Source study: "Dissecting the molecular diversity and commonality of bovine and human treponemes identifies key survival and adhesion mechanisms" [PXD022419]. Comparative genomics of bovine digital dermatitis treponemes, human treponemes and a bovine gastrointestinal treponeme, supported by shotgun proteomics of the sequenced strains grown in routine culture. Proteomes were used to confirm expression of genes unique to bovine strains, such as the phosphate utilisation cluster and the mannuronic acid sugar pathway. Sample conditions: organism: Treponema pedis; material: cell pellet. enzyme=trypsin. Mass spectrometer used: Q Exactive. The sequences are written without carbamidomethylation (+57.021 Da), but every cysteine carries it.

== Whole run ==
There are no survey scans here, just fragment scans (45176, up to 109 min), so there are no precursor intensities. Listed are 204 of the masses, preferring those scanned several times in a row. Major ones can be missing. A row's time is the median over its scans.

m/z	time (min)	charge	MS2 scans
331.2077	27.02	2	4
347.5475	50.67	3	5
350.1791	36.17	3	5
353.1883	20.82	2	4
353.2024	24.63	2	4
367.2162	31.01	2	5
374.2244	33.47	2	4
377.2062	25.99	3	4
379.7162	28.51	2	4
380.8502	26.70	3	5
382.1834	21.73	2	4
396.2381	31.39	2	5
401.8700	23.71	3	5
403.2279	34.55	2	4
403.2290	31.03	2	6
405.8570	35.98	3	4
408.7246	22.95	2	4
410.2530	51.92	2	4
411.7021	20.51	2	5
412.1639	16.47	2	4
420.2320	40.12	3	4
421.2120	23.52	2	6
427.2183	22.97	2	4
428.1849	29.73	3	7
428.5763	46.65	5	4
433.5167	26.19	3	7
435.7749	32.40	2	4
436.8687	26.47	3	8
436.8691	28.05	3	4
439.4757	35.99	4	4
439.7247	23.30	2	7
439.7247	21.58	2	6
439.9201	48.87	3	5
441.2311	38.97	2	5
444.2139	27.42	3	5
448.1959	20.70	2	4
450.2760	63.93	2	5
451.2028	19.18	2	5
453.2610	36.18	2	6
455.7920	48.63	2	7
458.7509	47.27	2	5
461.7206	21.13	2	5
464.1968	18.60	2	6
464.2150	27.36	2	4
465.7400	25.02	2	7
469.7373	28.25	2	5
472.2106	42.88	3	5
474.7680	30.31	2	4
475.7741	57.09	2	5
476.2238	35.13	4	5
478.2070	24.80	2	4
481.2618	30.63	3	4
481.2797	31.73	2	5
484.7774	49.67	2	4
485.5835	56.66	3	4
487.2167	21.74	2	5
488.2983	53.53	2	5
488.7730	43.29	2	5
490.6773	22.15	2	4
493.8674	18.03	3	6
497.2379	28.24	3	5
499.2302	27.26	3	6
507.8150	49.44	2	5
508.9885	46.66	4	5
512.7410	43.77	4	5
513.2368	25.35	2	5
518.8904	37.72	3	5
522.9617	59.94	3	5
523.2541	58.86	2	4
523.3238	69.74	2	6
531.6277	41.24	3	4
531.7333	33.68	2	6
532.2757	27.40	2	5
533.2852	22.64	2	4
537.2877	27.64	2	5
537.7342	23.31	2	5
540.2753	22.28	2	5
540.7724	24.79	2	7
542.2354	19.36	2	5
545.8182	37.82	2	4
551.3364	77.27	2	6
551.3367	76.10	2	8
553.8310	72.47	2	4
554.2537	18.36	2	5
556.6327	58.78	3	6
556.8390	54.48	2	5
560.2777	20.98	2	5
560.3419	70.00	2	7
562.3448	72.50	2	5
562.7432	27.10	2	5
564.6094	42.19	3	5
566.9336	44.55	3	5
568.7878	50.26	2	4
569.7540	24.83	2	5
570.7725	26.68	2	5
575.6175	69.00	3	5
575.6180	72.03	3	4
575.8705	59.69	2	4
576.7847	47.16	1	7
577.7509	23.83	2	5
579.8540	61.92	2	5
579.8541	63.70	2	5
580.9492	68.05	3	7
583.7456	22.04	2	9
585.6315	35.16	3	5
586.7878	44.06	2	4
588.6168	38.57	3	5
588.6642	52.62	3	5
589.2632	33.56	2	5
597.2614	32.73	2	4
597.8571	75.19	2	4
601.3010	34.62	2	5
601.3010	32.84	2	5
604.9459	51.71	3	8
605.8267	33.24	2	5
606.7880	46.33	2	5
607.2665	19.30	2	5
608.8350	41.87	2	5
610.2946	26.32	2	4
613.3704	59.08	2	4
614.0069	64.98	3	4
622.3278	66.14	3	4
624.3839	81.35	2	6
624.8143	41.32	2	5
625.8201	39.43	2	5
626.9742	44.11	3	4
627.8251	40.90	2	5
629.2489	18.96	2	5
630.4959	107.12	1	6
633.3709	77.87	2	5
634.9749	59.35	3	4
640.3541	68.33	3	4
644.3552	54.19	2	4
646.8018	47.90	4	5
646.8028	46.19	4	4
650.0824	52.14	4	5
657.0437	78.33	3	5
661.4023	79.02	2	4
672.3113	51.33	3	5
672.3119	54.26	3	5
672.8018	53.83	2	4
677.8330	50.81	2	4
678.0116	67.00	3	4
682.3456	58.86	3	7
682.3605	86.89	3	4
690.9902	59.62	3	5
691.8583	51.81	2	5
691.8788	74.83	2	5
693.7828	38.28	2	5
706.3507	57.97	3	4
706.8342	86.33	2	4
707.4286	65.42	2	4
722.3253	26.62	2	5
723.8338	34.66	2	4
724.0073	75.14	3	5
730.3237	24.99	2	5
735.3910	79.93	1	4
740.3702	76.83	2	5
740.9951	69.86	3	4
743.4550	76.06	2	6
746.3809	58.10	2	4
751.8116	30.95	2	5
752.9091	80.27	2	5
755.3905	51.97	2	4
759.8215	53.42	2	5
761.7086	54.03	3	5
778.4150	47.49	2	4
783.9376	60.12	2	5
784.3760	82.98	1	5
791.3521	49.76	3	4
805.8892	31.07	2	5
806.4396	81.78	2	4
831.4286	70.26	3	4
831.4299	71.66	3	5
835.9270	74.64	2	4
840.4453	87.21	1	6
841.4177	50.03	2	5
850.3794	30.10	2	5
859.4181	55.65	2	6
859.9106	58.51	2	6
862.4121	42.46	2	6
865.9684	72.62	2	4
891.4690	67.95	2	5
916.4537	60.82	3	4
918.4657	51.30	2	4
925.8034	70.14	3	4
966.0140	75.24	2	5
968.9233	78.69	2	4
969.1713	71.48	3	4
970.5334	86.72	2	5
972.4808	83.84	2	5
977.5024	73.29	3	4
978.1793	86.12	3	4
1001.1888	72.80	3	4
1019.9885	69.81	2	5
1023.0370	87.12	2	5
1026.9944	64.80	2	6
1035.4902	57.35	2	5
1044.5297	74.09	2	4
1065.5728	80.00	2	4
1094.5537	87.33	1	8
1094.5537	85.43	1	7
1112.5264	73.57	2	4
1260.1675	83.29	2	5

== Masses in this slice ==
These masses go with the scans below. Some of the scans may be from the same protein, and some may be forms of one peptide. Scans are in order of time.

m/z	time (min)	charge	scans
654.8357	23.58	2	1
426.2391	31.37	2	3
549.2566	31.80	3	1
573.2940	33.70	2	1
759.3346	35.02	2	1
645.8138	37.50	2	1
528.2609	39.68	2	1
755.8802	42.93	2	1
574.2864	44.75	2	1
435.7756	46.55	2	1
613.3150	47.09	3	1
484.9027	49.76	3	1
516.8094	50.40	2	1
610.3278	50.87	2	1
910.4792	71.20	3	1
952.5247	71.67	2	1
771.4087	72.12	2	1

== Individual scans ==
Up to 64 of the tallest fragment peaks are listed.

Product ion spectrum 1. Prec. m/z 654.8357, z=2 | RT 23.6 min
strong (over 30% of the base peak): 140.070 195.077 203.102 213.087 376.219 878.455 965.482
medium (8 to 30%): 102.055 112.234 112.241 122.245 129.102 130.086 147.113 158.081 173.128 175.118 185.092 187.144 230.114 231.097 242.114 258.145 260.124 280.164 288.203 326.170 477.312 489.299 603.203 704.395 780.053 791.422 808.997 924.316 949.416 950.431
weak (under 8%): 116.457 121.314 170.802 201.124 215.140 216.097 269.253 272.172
Interpreted peaks: 102.055 is a1+; 129.102 is y1-H2O+; 130.086 is y1-NH3+; 147.113 is y1+; 173.128 is internal LS-CO; 187.144 is internal TL-CO; 201.124 is internal LS; 203.102 is a2+; 213.087 is b2-H2O+; 215.140 is internal TL; 216.097 is internal NT; 230.114 is internal TQ; 231.097 is b2+; 258.145 is y2-NH3+; 326.170 is b3-H2O+; 376.219 is y3+; 489.299 is y4+; 704.395 is y6+; 791.422 is y7+; 878.455 is y8+; 965.482 is y9+
Likeliest peptide: ETLSSSNTITQK - fair, 70% or ETISSSNTITQK - speculative, 25%
Leucine and isoleucine cannot be told apart here.

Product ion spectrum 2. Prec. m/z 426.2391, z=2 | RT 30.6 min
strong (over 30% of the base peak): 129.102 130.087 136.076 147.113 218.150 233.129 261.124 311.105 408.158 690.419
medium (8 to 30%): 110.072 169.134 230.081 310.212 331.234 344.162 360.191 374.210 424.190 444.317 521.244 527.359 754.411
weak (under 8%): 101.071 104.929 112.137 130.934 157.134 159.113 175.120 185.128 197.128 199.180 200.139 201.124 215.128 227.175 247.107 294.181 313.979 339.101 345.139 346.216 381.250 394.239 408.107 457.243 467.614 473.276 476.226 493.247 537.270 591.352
Interpreted peaks: no ion series assigned
Likeliest peptide: unidentified

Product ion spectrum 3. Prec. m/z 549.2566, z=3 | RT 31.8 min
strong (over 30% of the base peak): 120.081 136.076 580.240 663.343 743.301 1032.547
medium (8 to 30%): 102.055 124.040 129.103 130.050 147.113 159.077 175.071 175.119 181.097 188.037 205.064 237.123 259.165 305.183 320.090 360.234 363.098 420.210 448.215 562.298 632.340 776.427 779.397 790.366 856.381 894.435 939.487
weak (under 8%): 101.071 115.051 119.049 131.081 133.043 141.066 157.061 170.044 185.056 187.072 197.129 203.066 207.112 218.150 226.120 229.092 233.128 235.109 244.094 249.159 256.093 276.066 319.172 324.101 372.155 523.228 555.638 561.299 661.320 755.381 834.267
Interpreted peaks: 102.055 is imm E; 129.103 is y1-H2O+; 133.043 is imm C(cam); 136.076 is imm Y; 147.113 is y1+; 218.150 is y2+; 226.120 is b2-NH3+; 305.183 is y3+; 363.098 is internal CDS; 372.155 is y6++; 420.210 is y4+; 580.240 is y5+; 661.320 is b6+; 743.301 is y6+; 790.366 is b7+; 856.381 is y7+
Likeliest peptide: KNPYTGELYCDSAK - firm, 99%
Likely also present: GM[+15.9949]DFAIESGR, 2+, precursor 549.75. Ions: 175.119 is y1+; 205.064 is b2+; 319.172 is y3+; 320.090 is b3+; 448.215 is y4+; 561.299 is y5+; 632.340 is y6+; 894.435 is y8+

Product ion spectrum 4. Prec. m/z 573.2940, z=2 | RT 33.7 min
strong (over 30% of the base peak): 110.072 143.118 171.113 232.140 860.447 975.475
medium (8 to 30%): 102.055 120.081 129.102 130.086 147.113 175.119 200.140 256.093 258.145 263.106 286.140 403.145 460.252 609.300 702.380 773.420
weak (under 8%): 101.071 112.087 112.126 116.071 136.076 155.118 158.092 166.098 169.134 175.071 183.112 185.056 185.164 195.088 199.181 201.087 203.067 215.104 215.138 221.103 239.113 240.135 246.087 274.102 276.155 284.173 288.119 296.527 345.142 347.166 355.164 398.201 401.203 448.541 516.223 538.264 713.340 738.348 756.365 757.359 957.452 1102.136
Interpreted peaks: 102.055 is imm E; 112.087 is imm R-NH3; 143.118 is a2+; 158.092 is y1-NH3+; 171.113 is b2+; 175.071 is internal DS-CO; 175.119 is y1+; 185.056 is internal DS-H2O; 201.087 is internal AE; 203.067 is internal DS; 215.104 is internal VD; 232.140 is y2+; 256.093 is internal DSA-H2O; 258.145 is a3+; 274.102 is internal DSA; 286.140 is b3+; 288.119 is internal SAE; 347.166 is y3+; 355.164 is b4-H2O+; 401.203 is internal SAEI; 403.145 is internal DSAE; 460.252 is y4+; 702.380 is y6+; 773.420 is y7+; 860.447 is y8+; 975.475 is y9+
Likeliest peptide: AVDSAEIIDGR - firm, 99%

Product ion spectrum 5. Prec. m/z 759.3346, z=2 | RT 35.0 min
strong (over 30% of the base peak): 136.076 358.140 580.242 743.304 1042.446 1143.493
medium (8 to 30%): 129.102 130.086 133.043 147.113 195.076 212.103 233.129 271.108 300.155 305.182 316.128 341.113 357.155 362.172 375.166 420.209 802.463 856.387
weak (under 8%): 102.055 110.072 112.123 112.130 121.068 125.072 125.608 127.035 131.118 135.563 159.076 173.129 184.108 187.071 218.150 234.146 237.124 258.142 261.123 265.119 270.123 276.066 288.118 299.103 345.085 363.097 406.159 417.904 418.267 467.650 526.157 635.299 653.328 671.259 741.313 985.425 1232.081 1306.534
Against scan 3, the neutral mass is about 128.09 Da lighter. Shared peaks include that scan's y1+, y2+, y3+, y4+, y5+, y6+ and y7+.
Interpreted peaks: 102.055 is imm E; 129.102 is y1-H2O+; 130.086 is y1-NH3+; 133.043 is imm C(cam); 136.076 is imm Y; 147.113 is y1+; 159.076 is internal TG; 184.108 is a2+; 187.071 is internal GE; 195.076 is b2-NH3+; 212.103 is b2+; 218.150 is y2+; 233.129 is internal PY-CO; 237.124 is internal YT-CO; 261.123 is internal PY; 265.119 is internal YT; 276.066 is internal CD; 288.118 is internal TGE; 300.155 is internal GEL; 305.182 is y3+; 345.085 is internal CDS-H2O; 357.155 is b3-H2O+; 358.140 is b3-NH3+; 362.172 is internal PYT; 363.097 is internal CDS; 375.166 is b3+; 420.209 is y4+; 526.157 is internal YCDS; 580.242 is y5+; 743.304 is y6+; 856.387 is y7+; 985.425 is y8+; 1042.446 is y9+; 1143.493 is y10+
Likeliest peptide: NPYTGELYCDSAK - firm, 99%

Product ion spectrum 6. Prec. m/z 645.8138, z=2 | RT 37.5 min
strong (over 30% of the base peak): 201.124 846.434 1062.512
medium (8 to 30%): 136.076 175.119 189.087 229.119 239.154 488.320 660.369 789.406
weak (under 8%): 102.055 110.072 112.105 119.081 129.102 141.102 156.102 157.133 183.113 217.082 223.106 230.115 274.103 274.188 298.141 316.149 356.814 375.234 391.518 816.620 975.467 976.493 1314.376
Interpreted peaks: 102.055 is imm E; 175.119 is y1+; 189.087 is internal SE-CO; 201.124 is a2+; 217.082 is internal SE; 229.119 is b2+; 274.103 is internal SEG; 274.188 is y2+; 298.141 is b3-H2O+; 316.149 is b3+; 375.234 is y3+; 488.320 is y4+; 660.369 is y6+; 789.406 is y7+; 846.434 is y8+; 975.467 is y9+; 1062.512 is y10+
Likeliest peptide: DISEGEGDLTVR - firm, 99%

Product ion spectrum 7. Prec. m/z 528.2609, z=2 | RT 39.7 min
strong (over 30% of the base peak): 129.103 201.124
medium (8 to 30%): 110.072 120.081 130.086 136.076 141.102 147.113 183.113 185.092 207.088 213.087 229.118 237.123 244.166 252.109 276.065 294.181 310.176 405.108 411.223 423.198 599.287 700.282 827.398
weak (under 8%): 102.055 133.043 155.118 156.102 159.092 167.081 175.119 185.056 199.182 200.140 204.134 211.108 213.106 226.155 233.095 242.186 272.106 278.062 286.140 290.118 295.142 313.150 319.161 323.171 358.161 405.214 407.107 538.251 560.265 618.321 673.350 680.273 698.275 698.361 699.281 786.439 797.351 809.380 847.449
Interpreted peaks: 102.055 is imm E; 129.103 is y1-H2O+; 130.086 is y1-NH3+; 136.076 is imm Y; 147.113 is y1+; 201.124 is a2+; 211.108 is b2-H2O+; 229.118 is b2+; 272.106 is internal GMT-H2O; 286.140 is internal EVG; 290.118 is internal GMT; 310.176 is y2+; 358.161 is b3+; 411.223 is y3+; 599.287 is y5+; 698.361 is y6+; 809.380 is y7-H2O+; 827.398 is y7+
Likeliest peptide: DIEVGMTYK - firm, 99%

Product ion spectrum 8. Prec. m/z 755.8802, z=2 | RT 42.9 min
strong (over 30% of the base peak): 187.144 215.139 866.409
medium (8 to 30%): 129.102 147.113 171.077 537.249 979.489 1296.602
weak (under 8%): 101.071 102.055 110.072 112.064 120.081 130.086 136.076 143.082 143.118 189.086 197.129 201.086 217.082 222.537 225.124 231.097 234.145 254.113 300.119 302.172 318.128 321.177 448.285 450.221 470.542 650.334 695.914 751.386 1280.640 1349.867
Interpreted peaks: 102.055 is imm E; 129.102 is y1-H2O+; 130.086 is y1-NH3+; 147.113 is y1+; 171.077 is internal ST-H2O; 187.144 is a2+; 189.086 is internal ST; 197.129 is b2-H2O+; 215.139 is b2+; 217.082 is internal DT; 231.097 is internal TE; 234.145 is y2+; 300.119 is internal STE-H2O; 302.172 is b3+; 318.128 is internal STE; 321.177 is y3+; 450.221 is y4+; 537.249 is y5+; 650.334 is y6+; 751.386 is y7+; 866.409 is y8+; 979.489 is y9+; 1296.602 is y12+
Likeliest peptide: TLSTEIDTLSESSK - firm, 99%

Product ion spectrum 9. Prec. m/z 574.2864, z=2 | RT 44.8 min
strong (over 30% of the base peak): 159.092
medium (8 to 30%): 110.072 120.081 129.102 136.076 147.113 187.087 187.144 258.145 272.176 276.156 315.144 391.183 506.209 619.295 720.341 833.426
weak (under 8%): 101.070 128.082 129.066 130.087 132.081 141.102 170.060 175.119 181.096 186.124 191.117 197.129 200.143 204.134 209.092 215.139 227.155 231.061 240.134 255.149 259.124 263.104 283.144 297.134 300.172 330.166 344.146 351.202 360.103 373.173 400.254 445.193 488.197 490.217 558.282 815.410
Interpreted peaks: 101.070 is a2+; 129.066 is b2+; 129.102 is y1-H2O+; 130.087 is y1-NH3+; 147.113 is y1+; 159.092 is imm W; 187.144 is internal LT-CO; 197.129 is internal LT-H2O; 215.139 is internal LT; 231.061 is internal DD; 258.145 is y2-H2O+; 272.176 is internal WL-CO; 276.156 is y2+; 297.134 is b3-H2O+; 300.172 is internal WL; 315.144 is b3+; 330.166 is internal TID; 344.146 is internal IDD; 360.103 is internal DDE; 373.173 is y3-H2O+; 391.183 is y3+; 445.193 is internal TIDD; 488.197 is y4-H2O+; 506.209 is y4+; 619.295 is y5+; 720.341 is y6+; 815.410 is y7-H2O+; 833.426 is y7+
Likeliest peptide: GAWLTIDDEK - firm, 99%

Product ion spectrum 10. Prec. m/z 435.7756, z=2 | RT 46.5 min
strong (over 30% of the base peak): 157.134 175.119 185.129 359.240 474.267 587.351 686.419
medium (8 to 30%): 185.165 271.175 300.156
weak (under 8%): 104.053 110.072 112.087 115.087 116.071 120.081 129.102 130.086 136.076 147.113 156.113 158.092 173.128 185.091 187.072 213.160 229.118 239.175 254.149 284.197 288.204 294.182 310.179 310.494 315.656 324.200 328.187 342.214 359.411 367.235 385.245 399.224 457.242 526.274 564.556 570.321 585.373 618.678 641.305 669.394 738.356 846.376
Interpreted peaks: 112.087 is imm R-NH3; 157.134 is a2+; 158.092 is y1-NH3+; 175.119 is y1+; 185.129 is b2+; 185.165 is internal LV-CO; 187.072 is internal DA; 213.160 is internal LV; 229.118 is internal LD; 271.175 is y2-NH3+; 284.197 is b3+; 288.204 is y2+; 294.182 is y5++; 300.156 is internal LDA; 328.187 is internal VLD; 342.214 is y3-NH3+; 359.240 is y3+; 399.224 is internal VLDA; 457.242 is y4-NH3+; 474.267 is y4+; 570.321 is y5-NH3+; 587.351 is y5+; 669.394 is y6-NH3+; 686.419 is y6+
Likeliest peptide: ALVLDAIR - tentative, 50% or ALVLDALR - tentative, 50%
Leucine and isoleucine cannot be told apart here.

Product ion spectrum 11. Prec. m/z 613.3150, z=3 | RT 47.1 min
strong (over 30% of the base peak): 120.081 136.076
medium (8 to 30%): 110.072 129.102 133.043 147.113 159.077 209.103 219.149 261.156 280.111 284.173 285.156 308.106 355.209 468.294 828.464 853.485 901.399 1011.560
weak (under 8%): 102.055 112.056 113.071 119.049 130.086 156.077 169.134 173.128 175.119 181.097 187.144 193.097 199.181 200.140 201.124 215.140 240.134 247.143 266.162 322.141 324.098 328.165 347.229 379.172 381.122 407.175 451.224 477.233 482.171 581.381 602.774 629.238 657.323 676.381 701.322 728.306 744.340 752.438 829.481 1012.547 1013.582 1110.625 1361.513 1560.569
Interpreted peaks: 110.072 is imm H; 120.081 is imm F; 129.102 is y1-H2O+; 130.086 is y1-NH3+; 133.043 is imm C(cam); 136.076 is imm Y; 147.113 is y1+; 159.077 is b2+; 209.103 is internal AH; 219.149 is internal FV-CO; 247.143 is internal FV; 266.162 is y2-H2O+; 280.111 is internal CF-CO; 284.173 is y2+; 285.156 is internal GNI; 308.106 is internal CF; 322.141 is b3+; 355.209 is y3+; 381.122 is internal GYC; 407.175 is internal CFV; 468.294 is y4+; 482.171 is b4+; 581.381 is y5+; 629.238 is b5+; 728.306 is b6+; 752.438 is y7+; 853.485 is y8+; 1011.560 is y10+; 1110.625 is y11+
Likeliest peptide: TGYCFVVGTTGNILAHK - firm, 99%

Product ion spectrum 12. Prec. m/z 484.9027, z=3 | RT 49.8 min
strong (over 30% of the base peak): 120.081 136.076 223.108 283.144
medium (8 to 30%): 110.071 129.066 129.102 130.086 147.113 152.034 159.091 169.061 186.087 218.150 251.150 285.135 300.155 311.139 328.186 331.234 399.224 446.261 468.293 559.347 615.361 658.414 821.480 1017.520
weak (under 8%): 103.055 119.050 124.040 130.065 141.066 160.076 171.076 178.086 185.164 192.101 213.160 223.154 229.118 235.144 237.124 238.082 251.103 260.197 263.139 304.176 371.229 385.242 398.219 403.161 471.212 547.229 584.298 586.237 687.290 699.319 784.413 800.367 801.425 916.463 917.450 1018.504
Interpreted peaks: 110.071 is imm H; 120.081 is imm F; 129.102 is y1-H2O+; 130.086 is y1-NH3+; 136.076 is imm Y; 147.113 is y1+; 159.091 is imm W; 169.061 is b2-NH3+; 186.087 is b2+; 218.150 is y2+; 223.108 is internal SY-CO; 223.154 is internal HL-CO; 251.103 is internal SY; 251.150 is internal HL; 285.135 is internal FH; 331.234 is y3+; 398.219 is internal FHL; 403.161 is internal TDW; 468.293 is y4+; 471.212 is internal WFH; 584.298 is internal WFHL; 586.237 is internal DWFH; 615.361 is y5+; 784.413 is y6-NH3+; 916.463 is y7+; 1017.520 is y8+
Likeliest peptide: GQSYTDWFHLAK - firm, 99%
Likely also present: FYVIDAIK, 2+, precursor 484.78. Ions: 260.197 is y2+; 311.139 is b2+; 446.261 is y4+; 559.347 is y5+; 658.414 is y6+; 821.480 is y7+

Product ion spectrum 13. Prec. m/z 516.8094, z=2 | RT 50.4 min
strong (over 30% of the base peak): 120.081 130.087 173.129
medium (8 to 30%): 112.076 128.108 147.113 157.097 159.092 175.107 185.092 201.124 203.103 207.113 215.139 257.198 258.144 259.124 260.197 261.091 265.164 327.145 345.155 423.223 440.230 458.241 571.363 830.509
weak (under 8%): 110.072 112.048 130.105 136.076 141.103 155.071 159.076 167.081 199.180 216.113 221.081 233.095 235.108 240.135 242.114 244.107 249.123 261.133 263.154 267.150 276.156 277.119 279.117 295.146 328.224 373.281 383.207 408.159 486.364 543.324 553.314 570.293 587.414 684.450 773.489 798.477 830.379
Interpreted peaks: 130.087 is y1-NH3+; 147.113 is y1+; 159.092 is imm W; 175.107 is a2+; 185.092 is b2-H2O+; 203.103 is b2+; 242.114 is b3-H2O+; 260.197 is y2+; 327.145 is internal TGW-H2O; 328.224 is internal TLI; 345.155 is internal TGW; 373.281 is y3+; 458.241 is internal GWTL; 486.364 is y4+; 587.414 is y5+; 773.489 is y6+; 830.509 is y7+
Likeliest peptide: TTGWTLIIK - firm, 99%

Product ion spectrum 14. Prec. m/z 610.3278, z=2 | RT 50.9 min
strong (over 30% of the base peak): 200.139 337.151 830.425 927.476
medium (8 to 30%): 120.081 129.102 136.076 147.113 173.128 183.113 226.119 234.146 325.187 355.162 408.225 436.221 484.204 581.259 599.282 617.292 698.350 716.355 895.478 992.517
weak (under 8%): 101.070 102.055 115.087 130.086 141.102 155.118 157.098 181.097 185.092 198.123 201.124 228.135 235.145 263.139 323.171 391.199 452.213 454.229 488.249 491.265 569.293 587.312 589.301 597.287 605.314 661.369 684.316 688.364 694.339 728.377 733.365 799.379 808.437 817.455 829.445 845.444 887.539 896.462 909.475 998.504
Interpreted peaks: 120.081 is imm F; 129.102 is y1-H2O+; 130.086 is y1-NH3+; 147.113 is y1+; 200.139 is a2+; 201.124 is y2-NH3+; 228.135 is b2+; 325.187 is b3+; 488.249 is y9-NH3++; 491.265 is y4+; 661.369 is y6+; 808.437 is y7+; 895.478 is y8+; 992.517 is y9+
Likeliest peptide: NLPSFAVCLAK - firm, 99%

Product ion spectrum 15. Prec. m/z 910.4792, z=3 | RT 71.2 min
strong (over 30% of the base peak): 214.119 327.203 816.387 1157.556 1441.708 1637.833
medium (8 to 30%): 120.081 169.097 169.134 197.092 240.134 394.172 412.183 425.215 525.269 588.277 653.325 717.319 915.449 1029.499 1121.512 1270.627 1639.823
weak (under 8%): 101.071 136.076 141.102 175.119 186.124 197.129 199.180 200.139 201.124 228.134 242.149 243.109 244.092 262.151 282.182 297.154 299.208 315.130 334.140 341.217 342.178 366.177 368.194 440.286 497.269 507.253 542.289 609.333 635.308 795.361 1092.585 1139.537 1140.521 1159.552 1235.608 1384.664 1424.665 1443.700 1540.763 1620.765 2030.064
Interpreted peaks: 101.071 is imm Q; 136.076 is imm Y; 141.102 is internal PA-CO; 169.097 is internal PA; 169.134 is internal PV-CO; 175.119 is y1+; 186.124 is a2+; 197.092 is b2-NH3+; 197.129 is internal PV; 200.139 is internal NI-CO; 214.119 is b2+; 228.134 is internal NI; 240.134 is internal PAA; 242.149 is internal IQ; 243.109 is internal QN; 244.092 is internal AGD; 262.151 is y2+; 282.182 is internal LPA; 297.154 is internal PAAG; 299.208 is a3+; 315.130 is internal AAGD; 327.203 is b3+; 341.217 is internal NIL; 342.178 is internal QNV; 368.194 is internal PVGN; 412.183 is internal PAAGD; 425.215 is y3+; 440.286 is b4+; 525.269 is internal PAAGDI; 588.277 is y4+; 609.333 is internal PVGNIQ; 717.319 is y5+; 816.387 is y6+; 915.449 is y7+; 1029.499 is y8+; 1139.537 is y9-H2O+; 1140.521 is y9-NH3+; 1157.556 is y9+; 1270.627 is y10+; 1424.665 is y12-NH3+; 1441.708 is y12+; 1540.763 is y13+; 1637.833 is y14+
Likeliest peptide: VNILPAAGDIQPVGNIQNVVEYYSR - firm, 99%

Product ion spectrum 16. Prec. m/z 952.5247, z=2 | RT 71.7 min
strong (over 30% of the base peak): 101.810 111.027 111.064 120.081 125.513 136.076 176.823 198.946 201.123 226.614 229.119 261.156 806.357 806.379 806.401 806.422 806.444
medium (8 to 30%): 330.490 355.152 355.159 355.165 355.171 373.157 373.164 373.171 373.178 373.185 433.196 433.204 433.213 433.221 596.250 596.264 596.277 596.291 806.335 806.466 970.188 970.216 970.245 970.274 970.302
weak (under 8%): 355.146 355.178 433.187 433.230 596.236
Interpreted peaks: 136.076 is imm Y; 201.123 is a2+; 229.119 is b2+; 261.156 is y2+; 355.159 is b4-H2O+; 373.171 is b4+; 433.204 is y4+; 596.264 is y5+; 806.401 is y7+
Likeliest peptide: LDGSLITVLSVPIYGDNK - good, 90%

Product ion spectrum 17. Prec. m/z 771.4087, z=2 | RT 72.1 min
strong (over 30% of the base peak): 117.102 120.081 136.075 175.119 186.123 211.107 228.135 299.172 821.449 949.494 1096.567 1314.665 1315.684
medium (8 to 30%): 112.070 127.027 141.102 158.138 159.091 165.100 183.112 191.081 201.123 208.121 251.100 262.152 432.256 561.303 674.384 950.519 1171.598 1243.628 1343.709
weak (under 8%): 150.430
Interpreted peaks: 120.081 is imm F; 175.119 is y1+; 183.112 is internal IS-H2O; 201.123 is internal IS; 211.107 is b2-NH3+; 228.135 is b2+; 262.152 is y2+; 299.172 is b3+; 432.256 is y4+; 561.303 is y5+; 674.384 is y6+; 821.449 is y7+; 949.494 is y8+; 1096.567 is y9+; 1243.628 is y10+; 1314.665 is y11+
Likeliest peptide: VQAFFQFLEGISR - firm, 99%

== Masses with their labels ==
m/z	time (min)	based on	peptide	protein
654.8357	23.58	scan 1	ETLSSSNTITQK (I or L uncertain)	Methyl-accepting chemotaxis protein (S6A899)
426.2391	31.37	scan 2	unknown	-
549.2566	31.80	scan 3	KNPYTGELYCDSAK	Uncharacterized protein (S5ZKJ1)
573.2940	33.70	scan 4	AVDSAEIIDGR	Methyl-accepting chemotaxis protein (S6A899)
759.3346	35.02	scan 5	NPYTGELYCDSAK	Uncharacterized protein (S5ZKJ1)
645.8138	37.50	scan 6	DISEGEGDLTVR	Methyl-accepting chemotaxis protein (S6A899)
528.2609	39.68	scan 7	DIEVGMTYK	Uncharacterized protein (S5ZKJ1)
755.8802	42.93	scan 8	TLSTEIDTLSESSK	Methyl-accepting chemotaxis protein (S6A899)
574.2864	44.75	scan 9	GAWLTIDDEK	rpsD
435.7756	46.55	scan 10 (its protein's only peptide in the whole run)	ALVLDAIR (I or L uncertain)	ABC transporter domain-containing protein (A0AA87NUV6) (rests on one peptide)
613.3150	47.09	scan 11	TGYCFVVGTTGNILAHK	Methyl-accepting chemotaxis protein (S6A899)
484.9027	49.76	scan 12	GQSYTDWFHLAK	Uncharacterized protein (S5ZKJ1)
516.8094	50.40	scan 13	TTGWTLIIK	Methyl-accepting chemotaxis protein (S6A899)
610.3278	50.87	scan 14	NLPSFAVCLAK	Methyl-accepting chemotaxis protein (S6A899)
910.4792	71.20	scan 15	VNILPAAGDIQPVGNIQNVVEYYSR	rpsD
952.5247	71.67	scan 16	LDGSLITVLSVPIYGDNK	Methyl-accepting chemotaxis protein (S6A899)
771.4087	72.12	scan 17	VQAFFQFLEGISR	Methyl-accepting chemotaxis protein (S6A899)

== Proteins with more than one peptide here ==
- Scans 1, 4, 6, 8, 11, 13, 14, 16 and 17: 9 peptides of Methyl-accepting chemotaxis protein (TPE_0963, S6A899, Treponema pedis). These scans cover residues 50-73, 147-164, 191-207, 265-273, 325-336, 480-491, 561-574 and 766-776 of its 829 residues.
- Scans 3, 5, 7 and 12: 4 peptides of Uncharacterized protein (TPE_0566, S5ZKJ1, Treponema pedis). These scans cover residues 58-69, 123-131 and 305-318 of its 329 residues.
- Scans 9 and 15: 2 peptides of Small ribosomal subunit protein uS4 (rpsD, S6A7T9, Treponema pedis). These scans cover residues 166-175 and 180-204 of its 206 residues.